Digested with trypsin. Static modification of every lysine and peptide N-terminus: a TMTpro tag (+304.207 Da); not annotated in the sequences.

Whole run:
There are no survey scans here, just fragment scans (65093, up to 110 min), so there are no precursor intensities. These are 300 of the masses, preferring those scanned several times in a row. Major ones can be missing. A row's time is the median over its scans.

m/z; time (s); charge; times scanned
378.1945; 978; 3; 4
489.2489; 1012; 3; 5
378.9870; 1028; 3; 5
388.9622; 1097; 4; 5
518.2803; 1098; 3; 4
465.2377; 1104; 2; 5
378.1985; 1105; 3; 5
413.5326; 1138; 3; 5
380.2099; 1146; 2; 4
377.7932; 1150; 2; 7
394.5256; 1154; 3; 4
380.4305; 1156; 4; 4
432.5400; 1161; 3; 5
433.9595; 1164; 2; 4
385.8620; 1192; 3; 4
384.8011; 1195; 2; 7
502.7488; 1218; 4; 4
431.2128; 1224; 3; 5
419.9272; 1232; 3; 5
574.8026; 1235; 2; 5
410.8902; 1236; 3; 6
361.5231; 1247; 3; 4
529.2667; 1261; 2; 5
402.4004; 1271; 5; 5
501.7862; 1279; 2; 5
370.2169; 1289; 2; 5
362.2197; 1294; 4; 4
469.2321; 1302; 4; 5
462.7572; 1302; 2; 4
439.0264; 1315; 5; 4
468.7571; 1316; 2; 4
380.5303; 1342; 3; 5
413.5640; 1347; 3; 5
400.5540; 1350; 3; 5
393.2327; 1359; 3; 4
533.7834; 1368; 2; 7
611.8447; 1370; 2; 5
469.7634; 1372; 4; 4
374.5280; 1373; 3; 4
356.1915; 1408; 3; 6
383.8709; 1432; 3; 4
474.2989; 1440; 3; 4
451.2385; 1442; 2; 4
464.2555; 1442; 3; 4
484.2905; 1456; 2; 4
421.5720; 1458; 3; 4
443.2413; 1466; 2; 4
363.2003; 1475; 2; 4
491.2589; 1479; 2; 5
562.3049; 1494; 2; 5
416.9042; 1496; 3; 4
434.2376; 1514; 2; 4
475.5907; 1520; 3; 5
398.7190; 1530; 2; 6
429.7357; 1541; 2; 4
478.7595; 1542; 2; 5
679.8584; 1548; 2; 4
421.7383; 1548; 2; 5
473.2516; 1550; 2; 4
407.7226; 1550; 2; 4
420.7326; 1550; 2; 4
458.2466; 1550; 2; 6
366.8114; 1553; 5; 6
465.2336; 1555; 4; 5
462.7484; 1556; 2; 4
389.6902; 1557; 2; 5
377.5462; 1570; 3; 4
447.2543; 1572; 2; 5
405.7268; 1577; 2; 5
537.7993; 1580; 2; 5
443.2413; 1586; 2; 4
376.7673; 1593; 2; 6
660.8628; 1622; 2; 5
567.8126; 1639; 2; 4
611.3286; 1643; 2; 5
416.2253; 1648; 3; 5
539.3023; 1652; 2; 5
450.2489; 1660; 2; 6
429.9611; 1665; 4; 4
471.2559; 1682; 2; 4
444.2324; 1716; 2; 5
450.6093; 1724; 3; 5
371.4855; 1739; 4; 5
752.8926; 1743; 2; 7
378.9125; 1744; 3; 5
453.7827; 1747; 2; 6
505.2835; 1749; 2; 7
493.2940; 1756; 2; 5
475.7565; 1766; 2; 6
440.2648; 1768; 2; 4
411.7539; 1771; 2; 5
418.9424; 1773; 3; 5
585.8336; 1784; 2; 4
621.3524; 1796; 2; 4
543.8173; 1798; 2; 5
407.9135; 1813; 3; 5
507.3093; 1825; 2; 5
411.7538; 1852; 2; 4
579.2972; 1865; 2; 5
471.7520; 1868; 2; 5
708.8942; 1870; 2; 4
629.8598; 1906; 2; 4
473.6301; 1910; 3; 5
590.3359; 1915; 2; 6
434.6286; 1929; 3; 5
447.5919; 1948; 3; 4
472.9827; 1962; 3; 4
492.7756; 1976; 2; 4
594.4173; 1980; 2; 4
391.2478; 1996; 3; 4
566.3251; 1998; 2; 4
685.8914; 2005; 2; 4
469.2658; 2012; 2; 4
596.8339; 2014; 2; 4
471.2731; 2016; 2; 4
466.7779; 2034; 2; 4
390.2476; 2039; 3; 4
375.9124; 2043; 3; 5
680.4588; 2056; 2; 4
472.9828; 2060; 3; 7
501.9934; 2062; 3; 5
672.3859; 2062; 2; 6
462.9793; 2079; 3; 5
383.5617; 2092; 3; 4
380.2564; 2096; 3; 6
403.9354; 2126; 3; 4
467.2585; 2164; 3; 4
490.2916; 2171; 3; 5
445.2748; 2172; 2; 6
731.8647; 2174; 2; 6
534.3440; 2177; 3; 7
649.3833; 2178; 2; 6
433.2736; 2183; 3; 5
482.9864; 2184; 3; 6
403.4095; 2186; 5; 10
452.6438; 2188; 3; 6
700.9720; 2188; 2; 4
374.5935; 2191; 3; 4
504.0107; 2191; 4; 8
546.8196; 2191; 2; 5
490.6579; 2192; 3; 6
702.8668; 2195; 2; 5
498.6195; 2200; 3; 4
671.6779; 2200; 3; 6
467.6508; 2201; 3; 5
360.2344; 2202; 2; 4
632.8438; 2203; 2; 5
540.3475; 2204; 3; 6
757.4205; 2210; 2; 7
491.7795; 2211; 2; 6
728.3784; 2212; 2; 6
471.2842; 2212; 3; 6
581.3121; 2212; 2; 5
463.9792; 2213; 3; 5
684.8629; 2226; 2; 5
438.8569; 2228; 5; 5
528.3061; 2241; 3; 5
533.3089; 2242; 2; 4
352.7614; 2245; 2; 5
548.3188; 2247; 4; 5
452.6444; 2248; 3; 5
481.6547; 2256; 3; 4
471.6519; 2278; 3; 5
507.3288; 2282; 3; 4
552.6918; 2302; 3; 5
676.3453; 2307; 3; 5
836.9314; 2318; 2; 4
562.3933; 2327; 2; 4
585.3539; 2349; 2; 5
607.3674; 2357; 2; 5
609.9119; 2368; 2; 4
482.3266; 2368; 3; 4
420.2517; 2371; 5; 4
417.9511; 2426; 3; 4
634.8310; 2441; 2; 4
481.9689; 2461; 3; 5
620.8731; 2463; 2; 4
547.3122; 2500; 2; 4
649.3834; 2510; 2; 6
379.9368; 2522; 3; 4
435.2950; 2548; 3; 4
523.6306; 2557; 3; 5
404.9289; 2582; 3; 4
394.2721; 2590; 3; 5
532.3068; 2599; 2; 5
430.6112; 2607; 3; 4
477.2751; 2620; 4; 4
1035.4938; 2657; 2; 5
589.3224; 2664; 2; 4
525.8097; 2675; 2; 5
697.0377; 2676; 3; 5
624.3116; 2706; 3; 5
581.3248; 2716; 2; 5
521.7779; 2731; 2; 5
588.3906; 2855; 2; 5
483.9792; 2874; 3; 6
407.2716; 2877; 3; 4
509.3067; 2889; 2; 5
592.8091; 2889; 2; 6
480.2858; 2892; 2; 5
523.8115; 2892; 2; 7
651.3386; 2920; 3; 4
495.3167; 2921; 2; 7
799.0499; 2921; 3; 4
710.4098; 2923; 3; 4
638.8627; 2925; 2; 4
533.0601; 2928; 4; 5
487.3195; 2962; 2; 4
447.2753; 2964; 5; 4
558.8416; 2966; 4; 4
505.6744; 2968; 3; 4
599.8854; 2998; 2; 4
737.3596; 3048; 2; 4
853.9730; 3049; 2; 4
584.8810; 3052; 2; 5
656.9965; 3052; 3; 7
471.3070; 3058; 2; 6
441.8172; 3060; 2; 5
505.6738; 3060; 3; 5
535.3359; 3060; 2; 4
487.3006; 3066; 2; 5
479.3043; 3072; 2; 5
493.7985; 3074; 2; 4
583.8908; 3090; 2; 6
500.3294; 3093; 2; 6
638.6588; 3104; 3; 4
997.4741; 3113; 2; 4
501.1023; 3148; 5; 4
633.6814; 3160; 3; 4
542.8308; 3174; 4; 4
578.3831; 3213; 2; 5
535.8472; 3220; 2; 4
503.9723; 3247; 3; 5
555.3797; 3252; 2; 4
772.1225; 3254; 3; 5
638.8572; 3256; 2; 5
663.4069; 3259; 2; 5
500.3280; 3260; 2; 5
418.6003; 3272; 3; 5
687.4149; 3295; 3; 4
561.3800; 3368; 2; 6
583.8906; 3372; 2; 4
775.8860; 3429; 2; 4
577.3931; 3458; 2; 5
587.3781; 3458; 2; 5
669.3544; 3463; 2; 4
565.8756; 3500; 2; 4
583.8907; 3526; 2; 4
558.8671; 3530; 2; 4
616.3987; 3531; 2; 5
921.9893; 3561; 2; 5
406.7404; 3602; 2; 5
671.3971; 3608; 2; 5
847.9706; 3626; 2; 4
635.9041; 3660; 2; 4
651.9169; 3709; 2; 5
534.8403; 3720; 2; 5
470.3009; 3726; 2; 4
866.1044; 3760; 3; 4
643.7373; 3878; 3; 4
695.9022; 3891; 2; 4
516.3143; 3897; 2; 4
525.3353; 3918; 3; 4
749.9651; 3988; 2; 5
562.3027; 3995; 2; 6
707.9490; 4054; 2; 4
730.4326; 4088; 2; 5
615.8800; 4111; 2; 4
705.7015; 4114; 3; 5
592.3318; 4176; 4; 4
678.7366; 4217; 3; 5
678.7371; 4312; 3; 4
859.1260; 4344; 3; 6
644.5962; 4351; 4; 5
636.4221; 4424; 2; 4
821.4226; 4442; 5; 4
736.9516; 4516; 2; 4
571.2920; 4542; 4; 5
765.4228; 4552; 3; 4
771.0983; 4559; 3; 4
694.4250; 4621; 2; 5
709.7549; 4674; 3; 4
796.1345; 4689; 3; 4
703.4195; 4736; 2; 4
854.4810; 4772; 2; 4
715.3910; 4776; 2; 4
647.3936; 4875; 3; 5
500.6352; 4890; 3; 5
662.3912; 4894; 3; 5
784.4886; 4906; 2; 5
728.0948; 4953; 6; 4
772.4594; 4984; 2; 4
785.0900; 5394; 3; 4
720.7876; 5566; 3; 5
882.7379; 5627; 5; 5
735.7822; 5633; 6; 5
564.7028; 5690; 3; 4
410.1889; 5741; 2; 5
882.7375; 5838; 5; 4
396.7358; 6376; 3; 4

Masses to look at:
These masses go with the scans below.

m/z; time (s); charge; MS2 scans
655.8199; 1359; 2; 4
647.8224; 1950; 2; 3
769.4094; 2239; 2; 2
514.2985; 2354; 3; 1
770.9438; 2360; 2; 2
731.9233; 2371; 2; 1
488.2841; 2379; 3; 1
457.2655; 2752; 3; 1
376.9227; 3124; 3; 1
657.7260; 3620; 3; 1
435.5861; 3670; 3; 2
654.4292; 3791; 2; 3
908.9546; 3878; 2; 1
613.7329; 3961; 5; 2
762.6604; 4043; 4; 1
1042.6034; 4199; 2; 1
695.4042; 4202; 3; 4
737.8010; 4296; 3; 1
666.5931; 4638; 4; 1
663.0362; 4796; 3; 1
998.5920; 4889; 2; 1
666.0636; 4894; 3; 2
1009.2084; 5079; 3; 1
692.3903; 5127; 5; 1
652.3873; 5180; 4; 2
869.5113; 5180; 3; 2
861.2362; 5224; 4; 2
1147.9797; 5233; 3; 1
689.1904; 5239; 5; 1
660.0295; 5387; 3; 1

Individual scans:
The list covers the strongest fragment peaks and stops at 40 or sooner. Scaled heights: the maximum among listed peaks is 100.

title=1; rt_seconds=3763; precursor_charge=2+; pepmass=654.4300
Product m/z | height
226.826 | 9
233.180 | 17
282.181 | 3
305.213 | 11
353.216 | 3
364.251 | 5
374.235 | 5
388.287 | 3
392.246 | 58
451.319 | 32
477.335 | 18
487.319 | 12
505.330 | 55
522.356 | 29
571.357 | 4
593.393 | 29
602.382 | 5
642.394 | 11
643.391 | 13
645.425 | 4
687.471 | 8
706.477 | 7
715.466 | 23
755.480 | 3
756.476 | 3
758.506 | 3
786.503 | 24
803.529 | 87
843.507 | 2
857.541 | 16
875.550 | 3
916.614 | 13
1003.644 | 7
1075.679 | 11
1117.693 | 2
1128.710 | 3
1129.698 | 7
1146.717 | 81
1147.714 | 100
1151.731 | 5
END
Best hit: SLPLAAK
How sure: secure
Fragment ions: y5+ 803.529, b1+ 392.246, b2+ 505.330, y1+ 451.319, y3+ 593.393, y2+ 522.356, b5+ 786.503, b4+ 715.466, a2+ 477.335, b6+ 857.541, y6+ 916.614, b2-H2O+ 487.319, whole tag 305.213, a4+ 687.471, y4+ 706.477, a1+ 364.251, b3+ 602.382, p-H2O++ 645.425, int PLA 282.181, int PLAA 353.216, a5+ 758.506

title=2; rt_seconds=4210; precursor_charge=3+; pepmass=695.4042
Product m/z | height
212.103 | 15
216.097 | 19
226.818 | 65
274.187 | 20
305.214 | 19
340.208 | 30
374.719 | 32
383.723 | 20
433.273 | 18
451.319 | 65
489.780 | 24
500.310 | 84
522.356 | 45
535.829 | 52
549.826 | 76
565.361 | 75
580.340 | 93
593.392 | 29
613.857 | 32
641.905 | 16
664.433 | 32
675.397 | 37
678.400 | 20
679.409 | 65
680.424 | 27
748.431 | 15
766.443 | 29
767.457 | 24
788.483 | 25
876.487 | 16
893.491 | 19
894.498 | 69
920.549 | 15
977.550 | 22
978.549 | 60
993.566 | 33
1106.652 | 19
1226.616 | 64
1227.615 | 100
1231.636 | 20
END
Best hit: GAFVSQVLPNSSAAK
How sure: secure
Fragment ions: b3+ 580.340, b6+ 894.498, y1+ 451.319, b4+ 679.409, y7+ 978.549, y2+ 522.356, b7+ 993.566, b5+ 766.443, y3+ 593.392, y4+ 680.424, y5+ 767.457, y7++ 489.780, b8+ 1106.652, whole tag 305.214, int SQ 216.097, b2+ 433.273, b6-H2O+ 876.487, b5-H2O+ 748.431, int PN 212.103

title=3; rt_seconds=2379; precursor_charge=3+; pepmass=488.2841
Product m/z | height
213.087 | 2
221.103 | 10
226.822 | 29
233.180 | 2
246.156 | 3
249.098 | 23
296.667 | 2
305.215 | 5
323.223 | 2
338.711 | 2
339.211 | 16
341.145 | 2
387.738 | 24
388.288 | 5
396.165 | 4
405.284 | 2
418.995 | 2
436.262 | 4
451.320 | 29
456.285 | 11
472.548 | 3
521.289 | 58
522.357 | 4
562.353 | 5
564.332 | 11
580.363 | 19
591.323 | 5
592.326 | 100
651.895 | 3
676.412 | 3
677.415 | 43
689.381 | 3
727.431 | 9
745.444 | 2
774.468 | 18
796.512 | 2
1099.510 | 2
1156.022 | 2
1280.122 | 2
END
Best hit: TDAPPPEK
How sure: secure
Fragment ions: b3+ 592.326, b2+ 521.289, y3+ 677.415, y1+ 451.320, y4++ 387.738, y2+ 580.363, y4+ 774.468, y3++ 339.211, a3+ 564.332, whole tag 305.215, y2-H2O+ 562.353, y5++ 436.262, b4+ 689.381

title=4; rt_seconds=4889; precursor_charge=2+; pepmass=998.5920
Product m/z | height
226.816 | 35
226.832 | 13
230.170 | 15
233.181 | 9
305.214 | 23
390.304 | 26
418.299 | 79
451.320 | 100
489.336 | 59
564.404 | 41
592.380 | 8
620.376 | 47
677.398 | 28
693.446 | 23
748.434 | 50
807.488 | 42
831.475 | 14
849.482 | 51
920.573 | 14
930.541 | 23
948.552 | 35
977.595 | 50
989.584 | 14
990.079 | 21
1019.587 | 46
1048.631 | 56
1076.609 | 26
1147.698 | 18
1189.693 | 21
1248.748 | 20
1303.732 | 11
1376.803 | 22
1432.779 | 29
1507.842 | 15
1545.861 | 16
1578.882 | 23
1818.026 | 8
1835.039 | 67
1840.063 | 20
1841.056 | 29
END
Best hit: LAMGATVAGLNEIK
How sure: secure
Fragment ions: y1+ 451.320, b1+ 418.299, b2+ 489.336, y7+ 1048.631, b6+ 849.482, y6+ 977.595, b5+ 748.434, b3+ 620.376, b8+ 1019.587, y4+ 807.488, y2+ 564.404, b7+ 948.552, b12+ 1432.779, b4+ 677.398, b9+ 1076.609, a1+ 390.304, whole tag 305.214, y13+ 1578.882, y3+ 693.446, b7-H2O+ 930.541, y11+ 1376.803, b10+ 1189.693, p-NH3++ 990.079, y9+ 1248.748, y8+ 1147.698, b13+ 1545.861, y12+ 1507.842, b6-H2O+ 831.475, y5+ 920.573, p-H2O++ 989.584, b11+ 1303.732, a3+ 592.380

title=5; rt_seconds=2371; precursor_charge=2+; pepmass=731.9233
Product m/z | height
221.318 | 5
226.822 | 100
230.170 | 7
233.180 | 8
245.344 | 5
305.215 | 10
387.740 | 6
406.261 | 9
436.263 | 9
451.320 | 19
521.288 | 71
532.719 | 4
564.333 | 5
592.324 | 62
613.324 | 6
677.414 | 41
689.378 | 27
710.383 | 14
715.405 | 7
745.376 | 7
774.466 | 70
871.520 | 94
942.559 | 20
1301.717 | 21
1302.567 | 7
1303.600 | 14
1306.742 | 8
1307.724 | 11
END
Same neutral mass as scan 3, in a different charge state and at about the same time. Shared peaks include scan 3's b2+, b3+, b4+, y1+, y3+, y4+, y4++ and y5++.
Best hit: TDAPPPEK
How sure: secure
Fragment ions: y5+ 871.520, b2+ 521.288, y4+ 774.466, b3+ 592.324, y3+ 677.414, b4+ 689.378, y6+ 942.559, y1+ 451.320, whole tag 305.215, b1+ 406.261, y5++ 436.263, y4++ 387.740, a3+ 564.333

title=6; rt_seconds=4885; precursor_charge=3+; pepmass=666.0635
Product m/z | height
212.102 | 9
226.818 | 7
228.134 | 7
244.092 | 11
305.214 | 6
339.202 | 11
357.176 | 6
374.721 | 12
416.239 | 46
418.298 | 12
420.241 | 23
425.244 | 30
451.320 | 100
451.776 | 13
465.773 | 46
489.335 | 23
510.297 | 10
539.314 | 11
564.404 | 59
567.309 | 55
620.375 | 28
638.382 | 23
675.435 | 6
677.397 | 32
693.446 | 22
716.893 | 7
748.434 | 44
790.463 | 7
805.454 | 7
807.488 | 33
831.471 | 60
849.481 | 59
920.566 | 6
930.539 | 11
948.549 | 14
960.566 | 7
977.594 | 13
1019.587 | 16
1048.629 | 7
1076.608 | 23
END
Same neutral mass as scan 4, in a different charge state and at about the same time. The peaks in common include scan 4's b9+, y1+, y2+, y3+, y4+, y5+, y6+ and y7+.
Best hit: LAMGATVAGLNEIK
How sure: secure
Fragment ions: y1+ 451.320, b6-H2O+ 831.471, y2+ 564.404, b6+ 849.481, b5+ 748.434, y4+ 807.488, b4+ 677.397, b3+ 620.375, b2+ 489.335, b9+ 1076.608, y3+ 693.446, b8+ 1019.587, b7+ 948.549, y6+ 977.594, b1+ 418.298, int NE 244.092, b7-H2O+ 930.539, y4-NH3+ 790.463, y6-NH3+ 960.566, y7+ 1048.629, int LN 228.134, y5+ 920.566, y3-H2O+ 675.435, whole tag 305.214, int LNE 357.176

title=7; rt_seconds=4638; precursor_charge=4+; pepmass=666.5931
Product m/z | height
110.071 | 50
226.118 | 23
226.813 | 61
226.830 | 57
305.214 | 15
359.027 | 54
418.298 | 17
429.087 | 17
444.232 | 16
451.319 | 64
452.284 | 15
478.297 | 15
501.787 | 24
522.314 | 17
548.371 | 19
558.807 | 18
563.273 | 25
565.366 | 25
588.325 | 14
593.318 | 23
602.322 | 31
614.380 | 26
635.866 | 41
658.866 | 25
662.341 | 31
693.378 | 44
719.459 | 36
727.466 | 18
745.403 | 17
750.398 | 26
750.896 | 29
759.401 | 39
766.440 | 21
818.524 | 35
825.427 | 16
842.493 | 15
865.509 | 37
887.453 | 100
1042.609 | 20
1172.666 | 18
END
Best hit: AGLGYVHNSLSNMQPQVAMWR
How sure: secure
Fragment ions: y7+ 887.453, immonium H 110.071, b11-H2O++ 693.378, b12++ 759.401, b6+ 865.509, b9++ 602.322, y5+ 662.341, b12-NH3++ 750.896, b12-H2O++ 750.398, b10++ 658.866, y4+ 563.273, b7++ 501.787, int QP 226.118, b9-H2O++ 593.318, b5+ 766.440, b8++ 558.807, y7++ 444.232, whole tag 305.214
Probable co-eluting peptide: SLITVHSLDLYK (3+, m/z 666.40): y1+ 451.319, y2+ 614.380, b4+ 719.459, y3+ 727.466, b5+ 818.524, y4+ 842.493, y6+ 1042.609

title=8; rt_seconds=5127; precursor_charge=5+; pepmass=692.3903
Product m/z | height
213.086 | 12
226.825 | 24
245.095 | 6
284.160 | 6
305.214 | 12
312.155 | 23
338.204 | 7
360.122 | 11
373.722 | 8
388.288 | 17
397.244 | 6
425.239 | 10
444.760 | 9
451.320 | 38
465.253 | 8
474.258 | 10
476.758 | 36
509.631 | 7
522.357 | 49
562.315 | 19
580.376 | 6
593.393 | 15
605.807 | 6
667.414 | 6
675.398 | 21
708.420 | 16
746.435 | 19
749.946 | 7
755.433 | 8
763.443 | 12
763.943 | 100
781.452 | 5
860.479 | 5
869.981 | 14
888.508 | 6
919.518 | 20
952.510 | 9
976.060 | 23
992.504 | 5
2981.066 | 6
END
Best hit: GAELANSFKPDVIIALGGGSPM(ox)DAAK
How sure: secure
Fragment ions: b9++ 763.943, y2+ 522.357, y1+ 451.320, y6++ 476.758, int PDV 312.155, b13++ 976.060, b4+ 675.398, b12++ 919.518, b3+ 562.315, b5+ 746.435, y4+ 708.420, y3+ 593.393, b11++ 869.981, int PD 213.086, whole tag 305.214, int PM(ox)D 360.122, int PDVI 425.239, y6-CH4SO++ 444.760, y6+ 952.510, b9-NH3++ 755.433, y10++ 605.807, int SFK 667.414, int PM(ox) 245.095, y6-CH4SO+ 888.508, int FK 580.376, int NSFK 781.452, b6+ 860.479

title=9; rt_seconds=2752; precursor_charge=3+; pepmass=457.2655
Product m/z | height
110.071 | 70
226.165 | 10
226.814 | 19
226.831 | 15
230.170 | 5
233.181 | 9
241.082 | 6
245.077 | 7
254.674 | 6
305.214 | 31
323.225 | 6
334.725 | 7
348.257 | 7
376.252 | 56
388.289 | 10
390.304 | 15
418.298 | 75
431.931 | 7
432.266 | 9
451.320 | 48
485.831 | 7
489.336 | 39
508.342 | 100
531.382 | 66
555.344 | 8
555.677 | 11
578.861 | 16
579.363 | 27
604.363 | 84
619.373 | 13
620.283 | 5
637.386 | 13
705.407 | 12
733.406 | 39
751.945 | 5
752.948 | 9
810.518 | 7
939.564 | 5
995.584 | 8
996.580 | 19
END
Best hit: ALDEEGK
How sure: probable
Fragment ions: y2+ 508.342, b3+ 604.363, b1+ 376.252, y1+ 451.320, b4+ 733.406, b2+ 489.336, whole tag 305.214, y3+ 637.386, y3-H2O+ 619.373, a4+ 705.407, y1++ 226.165, a1+ 348.257, int DE 245.077, y2++ 254.674

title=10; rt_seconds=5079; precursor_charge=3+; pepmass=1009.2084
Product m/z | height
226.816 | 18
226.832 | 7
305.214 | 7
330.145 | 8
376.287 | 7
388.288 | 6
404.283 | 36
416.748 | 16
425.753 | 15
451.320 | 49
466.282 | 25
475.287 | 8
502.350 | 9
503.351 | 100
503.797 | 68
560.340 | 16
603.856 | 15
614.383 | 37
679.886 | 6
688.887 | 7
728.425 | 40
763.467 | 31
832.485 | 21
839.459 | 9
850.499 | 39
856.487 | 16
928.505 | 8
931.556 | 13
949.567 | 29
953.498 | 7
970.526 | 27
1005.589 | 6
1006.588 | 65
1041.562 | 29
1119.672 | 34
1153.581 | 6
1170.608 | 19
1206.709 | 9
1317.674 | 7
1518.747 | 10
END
Best hit: VVPYSVGISTSLSNFEANQNYK
How sure: secure
Fragment ions: b2+ 503.351, b7+ 1006.588, y1+ 451.320, y3+ 728.425, b5+ 850.499, y2+ 614.383, b1+ 404.283, b8+ 1119.672, b4+ 763.467, b6+ 949.567, y6+ 1041.562, y5+ 970.526, b5-H2O+ 832.485, y7+ 1170.608, y4+ 856.487, b6-H2O+ 931.556, y10+ 1518.747, y4-NH3+ 839.459, b9+ 1206.709, whole tag 305.214, y8+ 1317.674, y5-NH3+ 953.498, a1+ 376.287, y7-NH3+ 1153.581

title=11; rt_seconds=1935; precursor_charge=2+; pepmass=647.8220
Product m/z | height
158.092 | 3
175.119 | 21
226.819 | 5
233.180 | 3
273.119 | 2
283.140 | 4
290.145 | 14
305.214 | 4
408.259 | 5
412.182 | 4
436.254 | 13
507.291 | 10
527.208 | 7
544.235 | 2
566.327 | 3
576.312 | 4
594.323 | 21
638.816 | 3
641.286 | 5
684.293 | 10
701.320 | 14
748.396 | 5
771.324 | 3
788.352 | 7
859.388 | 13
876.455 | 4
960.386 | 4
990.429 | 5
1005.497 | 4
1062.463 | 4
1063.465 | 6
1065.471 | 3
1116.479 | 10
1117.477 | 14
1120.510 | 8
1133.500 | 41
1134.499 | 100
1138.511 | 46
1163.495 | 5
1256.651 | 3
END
Best hit: MASPGQEDR
How sure: secure
Fragment ions: b3+ 594.323, y1+ 175.119, y2+ 290.145, y6+ 701.320, y8+ 859.388, b1+ 436.254, b2+ 507.291, y6-NH3+ 684.293, y7+ 788.352, int PGQED 527.208, a1+ 408.259, b5+ 748.396, b7+ 1005.497, whole tag 305.214, b6+ 876.455, int PGQ 283.140, int PGQE 412.182, b3-H2O+ 576.312, a3+ 566.327, p-H2O++ 638.816, y7-NH3+ 771.324, y1-NH3+ 158.092, y2-NH3+ 273.119

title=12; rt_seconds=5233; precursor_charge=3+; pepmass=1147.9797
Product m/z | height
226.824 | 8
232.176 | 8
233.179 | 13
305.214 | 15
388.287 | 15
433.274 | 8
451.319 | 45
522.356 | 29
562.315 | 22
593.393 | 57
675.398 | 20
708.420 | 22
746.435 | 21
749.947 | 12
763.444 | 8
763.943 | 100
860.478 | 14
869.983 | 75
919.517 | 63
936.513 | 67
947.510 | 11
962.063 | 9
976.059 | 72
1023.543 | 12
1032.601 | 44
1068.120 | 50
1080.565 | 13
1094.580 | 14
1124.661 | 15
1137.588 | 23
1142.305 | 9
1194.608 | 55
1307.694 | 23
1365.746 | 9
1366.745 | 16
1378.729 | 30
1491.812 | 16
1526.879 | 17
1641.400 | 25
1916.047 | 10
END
Relative to scan 8, this peptide measures about 16.00 Da lighter. The peaks in common include that scan's b9++, b11++, b12++, b13++, y1+, y2+, y3+ and y4+. Moved by the same mass: scan 8's y6+ to 936.513.
Best hit: GAELANSFKPDVIIALGGGSPMDAAK
How sure: secure
Fragment ions: b9++ 763.943, b11++ 869.983, b13++ 976.059, y6+ 936.513, b12++ 919.517, y3+ 593.393, y10+ 1194.608, b15++ 1068.120, y1+ 451.319, b14++ 1032.601, y12+ 1378.729, y2+ 522.356, y11+ 1307.694, y9+ 1137.588, b3+ 562.315, y4+ 708.420, b5+ 746.435, b4+ 675.398, b9+ 1526.879, y13+ 1491.812, b16++ 1124.661, whole tag 305.214, b6+ 860.478, b8+ 1094.580, y8+ 1080.565, y7+ 1023.543, b7+ 947.510, y17+ 1916.047, p-NH3+++ 1142.305, b2+ 433.274

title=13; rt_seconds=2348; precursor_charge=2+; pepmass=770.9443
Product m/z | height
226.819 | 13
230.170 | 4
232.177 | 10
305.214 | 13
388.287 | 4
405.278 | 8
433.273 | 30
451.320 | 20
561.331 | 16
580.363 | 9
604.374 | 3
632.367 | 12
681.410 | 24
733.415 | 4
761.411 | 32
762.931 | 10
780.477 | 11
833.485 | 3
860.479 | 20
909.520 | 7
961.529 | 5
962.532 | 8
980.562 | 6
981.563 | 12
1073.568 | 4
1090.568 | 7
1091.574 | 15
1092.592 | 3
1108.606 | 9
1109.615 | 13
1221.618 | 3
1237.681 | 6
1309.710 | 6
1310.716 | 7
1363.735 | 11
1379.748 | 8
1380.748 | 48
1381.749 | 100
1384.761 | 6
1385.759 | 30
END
Best hit: QQAEVTEK
How sure: secure
Fragment ions: b4+ 761.411, b1+ 433.273, y3+ 681.410, y1+ 451.320, b5+ 860.479, b2+ 561.331, whole tag 305.214, b3+ 632.367, y4+ 780.477, y2+ 580.363, y7+ 1108.606, a1+ 405.278, y5+ 909.520, b7+ 1090.568, y6+ 980.562, b6+ 961.529, a4+ 733.415, a3+ 604.374

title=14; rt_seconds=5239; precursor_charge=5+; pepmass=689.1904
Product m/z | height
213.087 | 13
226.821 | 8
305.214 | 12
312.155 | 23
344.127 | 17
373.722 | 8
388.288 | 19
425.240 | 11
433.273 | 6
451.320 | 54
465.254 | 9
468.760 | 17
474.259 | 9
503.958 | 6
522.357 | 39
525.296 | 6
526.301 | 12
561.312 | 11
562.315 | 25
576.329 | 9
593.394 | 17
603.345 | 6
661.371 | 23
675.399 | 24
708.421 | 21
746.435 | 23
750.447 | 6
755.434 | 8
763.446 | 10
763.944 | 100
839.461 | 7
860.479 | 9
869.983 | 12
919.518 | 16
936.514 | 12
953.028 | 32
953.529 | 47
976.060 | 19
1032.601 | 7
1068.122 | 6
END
Same neutral mass as scan 12, in a different charge state and at about the same time. Shared peaks include that scan's b13++, b14++, b15++, y1+, y2+, y3+, y4+ and y6+.
Best hit: GAELANSFKPDVIIALGGGSPMDAAK
How sure: secure
Fragment ions: b9++ 763.944, y1+ 451.320, y2+ 522.357, b3+ 562.315, b4+ 675.399, b5+ 746.435, int PDV 312.155, y4+ 708.421, b13++ 976.060, y6++ 468.760, int PMD 344.127, y3+ 593.394, b12++ 919.518, int PD 213.087, y6+ 936.514, whole tag 305.214, b11++ 869.983, int PDVI 425.240, b6+ 860.479, b9-NH3++ 755.434, y5+ 839.461, b14++ 1032.601, b2+ 433.273, b15++ 1068.122

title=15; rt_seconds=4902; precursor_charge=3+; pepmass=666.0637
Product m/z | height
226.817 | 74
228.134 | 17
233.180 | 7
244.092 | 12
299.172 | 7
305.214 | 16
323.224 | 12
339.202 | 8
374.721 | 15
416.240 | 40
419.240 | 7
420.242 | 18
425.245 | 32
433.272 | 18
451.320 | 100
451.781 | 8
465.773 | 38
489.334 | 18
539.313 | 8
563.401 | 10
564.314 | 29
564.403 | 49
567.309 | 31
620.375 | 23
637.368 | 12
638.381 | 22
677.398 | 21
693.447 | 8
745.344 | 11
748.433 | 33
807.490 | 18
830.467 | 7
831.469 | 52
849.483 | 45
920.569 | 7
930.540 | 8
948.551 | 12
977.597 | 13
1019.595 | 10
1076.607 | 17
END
Same neutral mass as scan 4, in a different charge state and at about the same time. Shared peaks include scan 4's b8+, b9+, y1+, y2+, y3+, y4+, y5+ and y6+.
Best hit: LAMGATVAGLNEIK
How sure: secure
Fragment ions: y1+ 451.320, b6-H2O+ 831.469, y2+ 564.403, b6+ 849.483, b5+ 748.433, b3+ 620.375, b4+ 677.398, y4+ 807.490, b2+ 489.334, int LN 228.134, b9+ 1076.607, whole tag 305.214, y6+ 977.597, int NE 244.092, b7+ 948.551, b8+ 1019.595, y3+ 693.447, y5-H2O++ 451.781, b7-H2O+ 930.540, y5+ 920.569

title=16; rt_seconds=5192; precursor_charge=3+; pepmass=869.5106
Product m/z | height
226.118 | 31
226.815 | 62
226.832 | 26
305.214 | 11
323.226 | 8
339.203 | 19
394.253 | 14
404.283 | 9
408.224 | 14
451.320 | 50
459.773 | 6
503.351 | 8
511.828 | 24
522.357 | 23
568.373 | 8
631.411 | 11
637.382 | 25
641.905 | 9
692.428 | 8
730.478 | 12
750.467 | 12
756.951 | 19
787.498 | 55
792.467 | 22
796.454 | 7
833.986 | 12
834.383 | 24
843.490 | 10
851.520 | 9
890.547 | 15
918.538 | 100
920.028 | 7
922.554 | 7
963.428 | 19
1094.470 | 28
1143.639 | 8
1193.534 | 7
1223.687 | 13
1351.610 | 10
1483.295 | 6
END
Best hit: KLGDLFTEATATIGEK
How sure: secure
Fragment ions: y1+ 451.320, y3+ 637.382, b4++ 511.828, b9++ 792.467, b8++ 756.951, y9+ 1223.687, y4+ 750.467, b10-H2O++ 833.986, whole tag 305.214, b6++ 641.905, y5+ 851.520, b7++ 692.428, b5++ 568.373, y6+ 922.554, b12-H2O++ 920.028

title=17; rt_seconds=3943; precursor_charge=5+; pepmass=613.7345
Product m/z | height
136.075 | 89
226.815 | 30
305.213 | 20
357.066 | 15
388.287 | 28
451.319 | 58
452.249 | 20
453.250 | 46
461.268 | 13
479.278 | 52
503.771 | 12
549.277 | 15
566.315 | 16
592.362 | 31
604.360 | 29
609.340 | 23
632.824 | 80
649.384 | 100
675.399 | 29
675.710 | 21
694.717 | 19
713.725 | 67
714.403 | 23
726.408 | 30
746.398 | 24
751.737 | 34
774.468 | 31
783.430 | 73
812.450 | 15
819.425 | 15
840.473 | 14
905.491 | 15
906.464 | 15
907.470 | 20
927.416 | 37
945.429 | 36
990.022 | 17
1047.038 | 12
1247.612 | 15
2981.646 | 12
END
Best hit: SSLGYNGGSLQKPFDSIRPNYR
How sure: secure
Fragment ions: b4+ 649.384, immonium Y 136.075, y10++ 632.824, y16+++ 713.725, b2+ 479.278, y7++ 453.250, y17+++ 751.737, b3+ 592.362, y14+++ 675.710, whole tag 305.213, y15+++ 694.717, y11+++ 566.315, b5+ 812.450, y7+ 905.491, y4+ 549.277, y10-NH3+ 1247.612, b2-H2O+ 461.268

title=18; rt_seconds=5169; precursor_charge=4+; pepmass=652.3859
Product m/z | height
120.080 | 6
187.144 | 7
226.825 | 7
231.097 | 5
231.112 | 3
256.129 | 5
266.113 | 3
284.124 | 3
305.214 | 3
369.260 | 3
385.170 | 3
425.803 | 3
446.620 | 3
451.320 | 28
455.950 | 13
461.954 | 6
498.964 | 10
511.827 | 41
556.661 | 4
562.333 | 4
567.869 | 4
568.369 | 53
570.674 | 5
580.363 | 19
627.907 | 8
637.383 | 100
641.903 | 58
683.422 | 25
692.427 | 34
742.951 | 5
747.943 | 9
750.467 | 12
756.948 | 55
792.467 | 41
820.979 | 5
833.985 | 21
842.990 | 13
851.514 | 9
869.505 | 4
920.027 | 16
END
Same neutral mass as scan 16, in a different charge state and at about the same time. The peaks in common include that scan's b6++, b7++, b8++, b9++, y1+, y3+, y4+ and y5+.
Best hit: KLGDLFTEATATIGEK
How sure: secure
Fragment ions: y3+ 637.383, b6++ 641.903, b8++ 756.948, b5++ 568.369, b9++ 792.467, b4++ 511.827, b7++ 692.427, y1+ 451.320, b7-H2O++ 683.422, b10-H2O++ 833.985, y2+ 580.363, b12-H2O++ 920.027, b10++ 842.990, y4+ 750.467, b8-H2O++ 747.943, y5+ 851.514, immonium F 120.080, int TE 231.097, b11-H2O++ 869.505, whole tag 305.214, b1++ 369.260, b2++ 425.803

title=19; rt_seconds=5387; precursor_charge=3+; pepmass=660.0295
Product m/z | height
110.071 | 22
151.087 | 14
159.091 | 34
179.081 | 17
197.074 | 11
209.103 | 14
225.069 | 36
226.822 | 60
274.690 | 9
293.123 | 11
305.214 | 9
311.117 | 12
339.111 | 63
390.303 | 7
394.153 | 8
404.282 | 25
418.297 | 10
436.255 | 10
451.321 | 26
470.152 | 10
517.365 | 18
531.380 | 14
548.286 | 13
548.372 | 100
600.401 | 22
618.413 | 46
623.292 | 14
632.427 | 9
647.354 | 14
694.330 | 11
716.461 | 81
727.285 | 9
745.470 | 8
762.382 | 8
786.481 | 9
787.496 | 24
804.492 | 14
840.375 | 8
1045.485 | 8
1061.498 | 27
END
Best hit: VITWIGNGADVLMER
How sure: secure
Fragment ions: b3+ 618.413, immonium W 159.091, y10+ 1061.498, b1+ 404.282, b3-H2O+ 600.401, b2+ 517.365, y5+ 647.354, b4+ 804.492, y4+ 548.286, whole tag 305.214, b4-H2O+ 786.481, y6+ 762.382

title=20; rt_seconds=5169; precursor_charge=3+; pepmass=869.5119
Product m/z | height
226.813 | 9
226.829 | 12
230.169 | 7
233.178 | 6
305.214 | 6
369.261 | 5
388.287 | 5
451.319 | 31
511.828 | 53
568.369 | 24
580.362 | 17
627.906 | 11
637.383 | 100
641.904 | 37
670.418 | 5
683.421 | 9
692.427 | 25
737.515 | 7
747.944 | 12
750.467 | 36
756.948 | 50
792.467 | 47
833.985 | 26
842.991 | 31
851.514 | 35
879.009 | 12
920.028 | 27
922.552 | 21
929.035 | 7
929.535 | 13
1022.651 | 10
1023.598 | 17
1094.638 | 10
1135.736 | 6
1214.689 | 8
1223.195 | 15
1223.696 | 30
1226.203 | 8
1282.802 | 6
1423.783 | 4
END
The same neutral mass as scan 18, in a different charge state and at about the same time. The peaks in common include scan 18's b8++, b9++, b10++, y1+, y2+, y3+, y4+ and y5+.
Best hit: KLGDLFTEATATIGEK
How sure: secure
Fragment ions: y3+ 637.383, b4++ 511.828, b8++ 756.948, b9++ 792.467, b6++ 641.904, y4+ 750.467, y5+ 851.514, y1+ 451.319, b10++ 842.991, b12-H2O++ 920.028, b10-H2O++ 833.985, b7++ 692.427, b5++ 568.369, y6+ 922.552, y7+ 1023.598, y2+ 580.362, b12++ M+1 929.535, b8-H2O++ 747.944, y8+ 1094.638, b4+ 1022.651, b7-H2O++ 683.421, b1+ 737.515, b12++ 929.035, whole tag 305.214, b5+ 1135.736, b6+ 1282.802, b1++ 369.261

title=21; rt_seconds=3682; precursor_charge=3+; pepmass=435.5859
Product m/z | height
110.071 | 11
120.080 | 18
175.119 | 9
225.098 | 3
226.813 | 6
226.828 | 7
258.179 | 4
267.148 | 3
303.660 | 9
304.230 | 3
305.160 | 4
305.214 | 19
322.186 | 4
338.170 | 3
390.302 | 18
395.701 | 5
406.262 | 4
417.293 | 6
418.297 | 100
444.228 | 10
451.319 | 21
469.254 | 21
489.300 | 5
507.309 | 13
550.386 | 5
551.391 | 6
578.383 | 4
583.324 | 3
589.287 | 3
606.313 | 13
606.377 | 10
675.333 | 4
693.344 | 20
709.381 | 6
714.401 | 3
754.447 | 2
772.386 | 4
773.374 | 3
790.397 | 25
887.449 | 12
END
Best hit: LPPSHFFR
How sure: secure
Fragment ions: b1+ 418.297, y6+ 790.397, y3+ 469.254, y5+ 693.344, whole tag 305.214, a1+ 390.302, immonium F 120.080, y4+ 606.313, y7+ 887.449, immonium H 110.071, y7++ 444.228, y1+ 175.119, y4++ 303.660, y6++ 395.701, y2+ 322.186, y5-H2O+ 675.333, y2-NH3+ 305.160, y6-H2O+ 772.386, y6-NH3+ 773.374, int SH 225.098, y4-NH3+ 589.287, y5-H2O++ 338.170

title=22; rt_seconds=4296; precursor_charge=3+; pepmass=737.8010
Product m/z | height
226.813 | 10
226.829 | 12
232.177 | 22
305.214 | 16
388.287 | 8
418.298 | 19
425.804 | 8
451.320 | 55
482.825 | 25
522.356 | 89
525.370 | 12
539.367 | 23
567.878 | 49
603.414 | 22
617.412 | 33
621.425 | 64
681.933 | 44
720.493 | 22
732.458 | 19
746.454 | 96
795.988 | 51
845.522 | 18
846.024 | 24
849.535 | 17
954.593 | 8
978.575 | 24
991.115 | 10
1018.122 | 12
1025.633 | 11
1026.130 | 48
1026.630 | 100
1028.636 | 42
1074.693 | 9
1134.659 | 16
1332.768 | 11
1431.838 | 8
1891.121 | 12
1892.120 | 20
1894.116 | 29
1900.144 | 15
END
Best hit: LKNLGVEEVVAK
How sure: secure
Fragment ions: b8++ 746.454, y2+ 522.356, y3+ 621.425, y1+ 451.320, b9++ 795.988, b5++ 567.878, b7++ 681.933, b6++ 617.412, b3++ 482.825, b10++ M+1 846.024, y6+ 978.575, b4++ 539.367, y3-H2O+ 603.414, y4+ 720.493, b1+ 418.298, b10++ 845.522, y5+ 849.535, whole tag 305.214, y8+ 1134.659, b2++ 425.804

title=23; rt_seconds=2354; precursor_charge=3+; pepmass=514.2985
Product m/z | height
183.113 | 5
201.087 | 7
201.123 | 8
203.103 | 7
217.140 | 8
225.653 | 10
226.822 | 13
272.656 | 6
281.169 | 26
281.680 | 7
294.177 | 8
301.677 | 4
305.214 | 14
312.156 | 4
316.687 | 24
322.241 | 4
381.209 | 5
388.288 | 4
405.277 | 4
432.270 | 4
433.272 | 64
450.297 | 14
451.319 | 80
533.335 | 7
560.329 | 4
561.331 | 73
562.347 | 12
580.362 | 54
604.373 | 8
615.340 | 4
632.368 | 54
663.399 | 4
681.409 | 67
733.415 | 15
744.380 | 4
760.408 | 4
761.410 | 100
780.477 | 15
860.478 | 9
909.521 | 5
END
Same neutral mass as scan 13, in a different charge state and at about the same time. The peaks in common include that scan's b3+, b4+, b5+, y1+, y2+, y3+, y4+ and y5+.
Best hit: QQAEVTEK
How sure: secure
Fragment ions: b4+ 761.410, y1+ 451.319, b2+ 561.331, y3+ 681.409, b1+ 433.272, y2+ 580.362, b3+ 632.368, y4+ 780.477, a4+ 733.415, whole tag 305.214, y2-H2O+ 562.347, b5+ 860.478, a3+ 604.373, int VT 201.123, int AE 201.087, y2-H2O++ 281.680, a2+ 533.335, int VT-H2O 183.113, y5+ 909.521, a1+ 405.277, b4-NH3+ 744.380, b3-NH3+ 615.340, y3-H2O+ 663.399

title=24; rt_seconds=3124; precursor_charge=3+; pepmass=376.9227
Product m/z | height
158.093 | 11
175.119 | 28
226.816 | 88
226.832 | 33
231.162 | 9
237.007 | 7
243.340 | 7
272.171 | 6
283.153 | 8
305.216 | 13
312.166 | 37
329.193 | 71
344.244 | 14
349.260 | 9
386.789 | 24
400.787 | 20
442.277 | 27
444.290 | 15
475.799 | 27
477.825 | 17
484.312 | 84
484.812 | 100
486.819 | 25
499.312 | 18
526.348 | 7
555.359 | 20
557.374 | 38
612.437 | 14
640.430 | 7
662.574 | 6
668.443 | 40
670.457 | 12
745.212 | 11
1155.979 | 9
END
Best hit: RLLIPGR
How sure: secure
Fragment ions: y3+ 329.193, y6+ 668.443, b2-NH3+ 557.374, y3-NH3+ 312.166, y1+ 175.119, y4+ 442.277, y5+ 555.359, b4++ 400.787, b6++ 477.825, b3++ 344.244, whole tag 305.216, b3-NH3+ 670.457, y1-NH3+ 158.093, b1++ 231.162

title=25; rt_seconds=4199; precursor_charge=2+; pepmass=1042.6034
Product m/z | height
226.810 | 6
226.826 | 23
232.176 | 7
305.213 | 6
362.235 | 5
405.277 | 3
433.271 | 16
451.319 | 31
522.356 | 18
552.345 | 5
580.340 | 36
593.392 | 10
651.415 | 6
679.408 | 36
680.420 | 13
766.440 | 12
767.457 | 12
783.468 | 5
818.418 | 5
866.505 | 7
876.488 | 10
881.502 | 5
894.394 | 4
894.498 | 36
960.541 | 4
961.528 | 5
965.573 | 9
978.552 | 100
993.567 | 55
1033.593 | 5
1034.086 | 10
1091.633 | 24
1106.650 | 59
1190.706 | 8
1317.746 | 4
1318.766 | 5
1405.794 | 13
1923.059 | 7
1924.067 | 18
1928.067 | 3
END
The same neutral mass as scan 2, in a different charge state and at about the same time. Shared peaks include that scan's b7+, b8+, y1+, y2+, y3+, y4+, y5+ and y7+.
Best hit: GAFVSQVLPNSSAAK
How sure: secure
Fragment ions: y7+ 978.552, b8+ 1106.650, b7+ 993.567, b3+ 580.340, b4+ 679.408, b6+ 894.498, y1+ 451.319, y8+ 1091.633, y2+ 522.356, b2+ 433.271, y11+ 1405.794, y4+ 680.420, b5+ 766.440, y5+ 767.457, y3+ 593.392, b6-H2O+ 876.488, p-NH3++ 1034.086, a7+ 965.573, y9+ 1190.706, a6+ 866.505, a4+ 651.415, whole tag 305.213, a3+ 552.345, b1+ 362.235, p-H2O++ 1033.593, y10+ 1318.766, y7-NH3+ 961.528, y6+ 881.502, y7-H2O+ 960.541, b10+ 1317.746, a2+ 405.277

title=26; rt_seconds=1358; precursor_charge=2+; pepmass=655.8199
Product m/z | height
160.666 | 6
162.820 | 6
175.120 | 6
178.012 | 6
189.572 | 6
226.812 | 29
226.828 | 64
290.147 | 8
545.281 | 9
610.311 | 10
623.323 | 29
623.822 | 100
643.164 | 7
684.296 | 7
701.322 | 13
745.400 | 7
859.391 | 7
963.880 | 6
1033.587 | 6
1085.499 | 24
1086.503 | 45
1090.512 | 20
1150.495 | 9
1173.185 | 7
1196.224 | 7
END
Relative to scan 11, this peptide measures about 16.00 Da heavier. Shared peaks include scan 11's y1+, y2+, y6+ and y8+. Moved by the same mass: scan 11's b3+ to 610.311.
Best hit: M(ox)ASPGQEDR
How sure: probable
Fragment ions: p-CH4SO++ 623.822, y6+ 701.322, b3+ 610.311, y2+ 290.147, y8+ 859.391, y6-NH3+ 684.296, y1+ 175.120

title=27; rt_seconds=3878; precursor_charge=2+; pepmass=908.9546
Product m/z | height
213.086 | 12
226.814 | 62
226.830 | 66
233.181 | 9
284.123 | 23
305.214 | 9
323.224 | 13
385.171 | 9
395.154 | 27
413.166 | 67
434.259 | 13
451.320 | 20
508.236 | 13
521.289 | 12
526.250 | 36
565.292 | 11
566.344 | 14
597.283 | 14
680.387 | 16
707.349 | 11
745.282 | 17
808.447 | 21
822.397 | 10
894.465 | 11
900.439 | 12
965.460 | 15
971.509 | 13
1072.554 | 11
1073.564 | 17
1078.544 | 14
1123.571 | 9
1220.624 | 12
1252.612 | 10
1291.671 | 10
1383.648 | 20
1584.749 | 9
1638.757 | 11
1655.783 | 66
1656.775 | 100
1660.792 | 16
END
Best hit: EMEQTAFSAELTR
How sure: probable
Fragment ions: y12+ 1383.648, b1+ 434.259, p-NH3++ 900.439, b2+ 565.292, y8+ 894.465, b4+ 822.397, y11+ 1252.612, y10+ 1123.571, whole tag 305.214

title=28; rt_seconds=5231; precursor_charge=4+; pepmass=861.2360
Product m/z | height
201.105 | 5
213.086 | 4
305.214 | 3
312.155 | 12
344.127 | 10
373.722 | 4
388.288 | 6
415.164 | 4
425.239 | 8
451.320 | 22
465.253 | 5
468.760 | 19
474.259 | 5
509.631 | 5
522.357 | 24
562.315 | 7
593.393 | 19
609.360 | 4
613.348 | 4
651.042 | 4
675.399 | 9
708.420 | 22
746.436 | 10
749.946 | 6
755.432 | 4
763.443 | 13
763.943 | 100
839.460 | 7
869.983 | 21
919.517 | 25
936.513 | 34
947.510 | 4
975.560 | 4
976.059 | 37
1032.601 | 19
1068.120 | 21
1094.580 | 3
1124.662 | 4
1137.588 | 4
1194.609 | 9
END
Same neutral mass as scan 14, in a different charge state and at about the same time. Recurring here: that scan's b15++, y1+, y2+, y3+, y4+, y5+, y6+ and y6++.
Best hit: GAELANSFKPDVIIALGGGSPMDAAK
How sure: secure
Fragment ions: b9++ 763.943, b13++ 976.059, y6+ 936.513, b12++ 919.517, y2+ 522.357, y1+ 451.320, y4+ 708.420, b11++ 869.983, b15++ 1068.120, b14++ 1032.601, y6++ 468.760, y3+ 593.393, int PDV 312.155, int PMD 344.127, b5+ 746.436, y10+ 1194.609, b4+ 675.399, int PDVI 425.239, y5+ 839.460, b3+ 562.315, b9-NH3++ 755.432, y9+ 1137.588, b16++ 1124.662, int PMDA 415.164, int PD 213.086, int PDVIIA 609.360, b7+ 947.510, whole tag 305.214, b8+ 1094.580

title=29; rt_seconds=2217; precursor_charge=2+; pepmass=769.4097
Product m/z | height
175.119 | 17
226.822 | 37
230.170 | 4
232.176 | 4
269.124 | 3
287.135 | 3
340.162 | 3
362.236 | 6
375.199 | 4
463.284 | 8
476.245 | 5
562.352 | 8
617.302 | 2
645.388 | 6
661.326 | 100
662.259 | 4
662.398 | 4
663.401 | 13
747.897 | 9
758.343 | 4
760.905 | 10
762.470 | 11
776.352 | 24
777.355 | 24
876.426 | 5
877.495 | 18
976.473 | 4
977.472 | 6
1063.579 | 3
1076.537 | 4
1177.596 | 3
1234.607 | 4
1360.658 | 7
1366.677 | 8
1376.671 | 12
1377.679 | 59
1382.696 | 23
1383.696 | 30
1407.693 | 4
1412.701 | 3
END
Best hit: GTVTVN(deam)GQTAER
How sure: secure
Fragment ions: y6+ 661.326, y7+ 776.352, b6+ 877.495, y1+ 175.119, b4+ 663.401, b5+ 762.470, b3+ 562.352, b2+ 463.284, b1+ 362.236, b4-H2O+ 645.388, y4+ 476.245, y7-H2O+ 758.343, y9+ 976.473, y3+ 375.199, y2-NH3+ 287.135

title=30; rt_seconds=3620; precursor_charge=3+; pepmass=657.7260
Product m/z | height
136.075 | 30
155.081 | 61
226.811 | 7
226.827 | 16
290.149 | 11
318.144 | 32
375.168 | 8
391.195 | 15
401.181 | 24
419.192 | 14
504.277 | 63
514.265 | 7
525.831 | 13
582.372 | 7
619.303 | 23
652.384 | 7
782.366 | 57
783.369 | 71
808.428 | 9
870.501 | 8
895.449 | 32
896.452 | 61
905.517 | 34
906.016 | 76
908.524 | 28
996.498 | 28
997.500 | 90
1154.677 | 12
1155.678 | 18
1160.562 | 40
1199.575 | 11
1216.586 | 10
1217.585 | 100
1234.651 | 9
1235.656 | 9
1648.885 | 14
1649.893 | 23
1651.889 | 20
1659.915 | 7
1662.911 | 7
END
Best hit: KGQQLSSFAQLR
How sure: probable
Fragment ions: b4++ 525.831, y11+ M+1 1235.656, y11+ 1234.651, y7+ 808.428, b5++ 582.372

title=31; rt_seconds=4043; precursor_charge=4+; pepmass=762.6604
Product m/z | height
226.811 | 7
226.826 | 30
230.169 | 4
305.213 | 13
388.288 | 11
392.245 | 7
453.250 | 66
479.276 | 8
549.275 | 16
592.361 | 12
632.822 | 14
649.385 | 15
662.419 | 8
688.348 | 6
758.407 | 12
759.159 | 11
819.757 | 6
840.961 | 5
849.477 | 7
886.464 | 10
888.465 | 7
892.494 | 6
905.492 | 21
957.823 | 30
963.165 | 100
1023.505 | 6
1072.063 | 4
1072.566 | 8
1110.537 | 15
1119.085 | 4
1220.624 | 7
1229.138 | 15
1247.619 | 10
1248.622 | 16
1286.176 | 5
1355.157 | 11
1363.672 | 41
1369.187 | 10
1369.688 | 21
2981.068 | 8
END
Best hit: SSLGYN(-nh3)GGSLQKPFDSIRPNYR
How sure: outside chance
Fragment ions: y7++ 453.250, y7+ 905.492, y4+ 549.275, b9+ 1110.537, b4+ 649.385, y10++ 632.822, whole tag 305.213, b3+ 592.361, p-NH3++++ 758.407, y10-NH3+ 1247.619, b2+ 479.276, b15++ M+1 1072.566, b1+ 392.245, y7-NH3+ 888.465, b12++ 892.494, y5-NH3+ 688.348, b8+ 1023.505, b15++ 1072.063

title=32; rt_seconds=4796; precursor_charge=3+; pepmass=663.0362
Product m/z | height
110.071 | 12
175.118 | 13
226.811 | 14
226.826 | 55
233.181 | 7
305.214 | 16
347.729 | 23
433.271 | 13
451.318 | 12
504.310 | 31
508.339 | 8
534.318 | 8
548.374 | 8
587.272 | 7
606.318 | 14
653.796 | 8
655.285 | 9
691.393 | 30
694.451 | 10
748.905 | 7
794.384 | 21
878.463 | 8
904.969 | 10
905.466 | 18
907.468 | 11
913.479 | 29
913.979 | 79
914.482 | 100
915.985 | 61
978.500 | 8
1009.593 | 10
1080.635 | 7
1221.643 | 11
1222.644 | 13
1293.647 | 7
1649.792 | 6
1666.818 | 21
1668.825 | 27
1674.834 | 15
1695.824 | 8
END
Best hit: WDGMLASLDSKR
How sure: secure
Fragment ions: y10++ 691.393, y3++ 347.729, b4+ 794.384, whole tag 305.214, b2+ 606.318, y1+ 175.118, b5+ 907.468, y3+ 694.451, y6+ 1009.593, b6+ 978.500, y11++ 748.905, b9+ 1293.647, y7+ 1080.635

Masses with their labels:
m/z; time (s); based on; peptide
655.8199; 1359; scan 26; M(ox)ASPGQEDR
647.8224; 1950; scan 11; MASPGQEDR
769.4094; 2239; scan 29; GTVTVN(deam)GQTAER
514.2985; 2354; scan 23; QQAEVTEK
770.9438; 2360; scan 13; QQAEVTEK
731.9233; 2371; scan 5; TDAPPPEK
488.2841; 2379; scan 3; TDAPPPEK
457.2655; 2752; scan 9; ALDEEGK
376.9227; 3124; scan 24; RLLIPGR
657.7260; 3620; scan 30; KGQQLSSFAQLR
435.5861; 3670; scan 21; LPPSHFFR
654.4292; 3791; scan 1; SLPLAAK
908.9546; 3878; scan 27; EMEQTAFSAELTR
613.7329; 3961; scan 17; SSLGYNGGSLQKPFDSIRPNYR
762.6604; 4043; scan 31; SSLGYN(-nh3)GGSLQKPFDSIRPNYR (only a guess)
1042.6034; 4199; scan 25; GAFVSQVLPNSSAAK
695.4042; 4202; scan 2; GAFVSQVLPNSSAAK
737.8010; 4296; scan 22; LKNLGVEEVVAK
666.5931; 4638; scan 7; AGLGYVHNSLSNMQPQVAMWR
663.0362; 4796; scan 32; WDGMLASLDSKR
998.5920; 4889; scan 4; LAMGATVAGLNEIK
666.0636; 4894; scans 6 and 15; LAMGATVAGLNEIK
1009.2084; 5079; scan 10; VVPYSVGISTSLSNFEANQNYK
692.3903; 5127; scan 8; GAELANSFKPDVIIALGGGSPM(ox)DAAK
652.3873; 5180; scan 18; KLGDLFTEATATIGEK
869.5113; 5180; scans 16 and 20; KLGDLFTEATATIGEK
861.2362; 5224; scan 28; GAELANSFKPDVIIALGGGSPMDAAK
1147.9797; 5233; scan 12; GAELANSFKPDVIIALGGGSPMDAAK
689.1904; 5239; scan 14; GAELANSFKPDVIIALGGGSPMDAAK
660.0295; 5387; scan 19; VITWIGNGADVLMER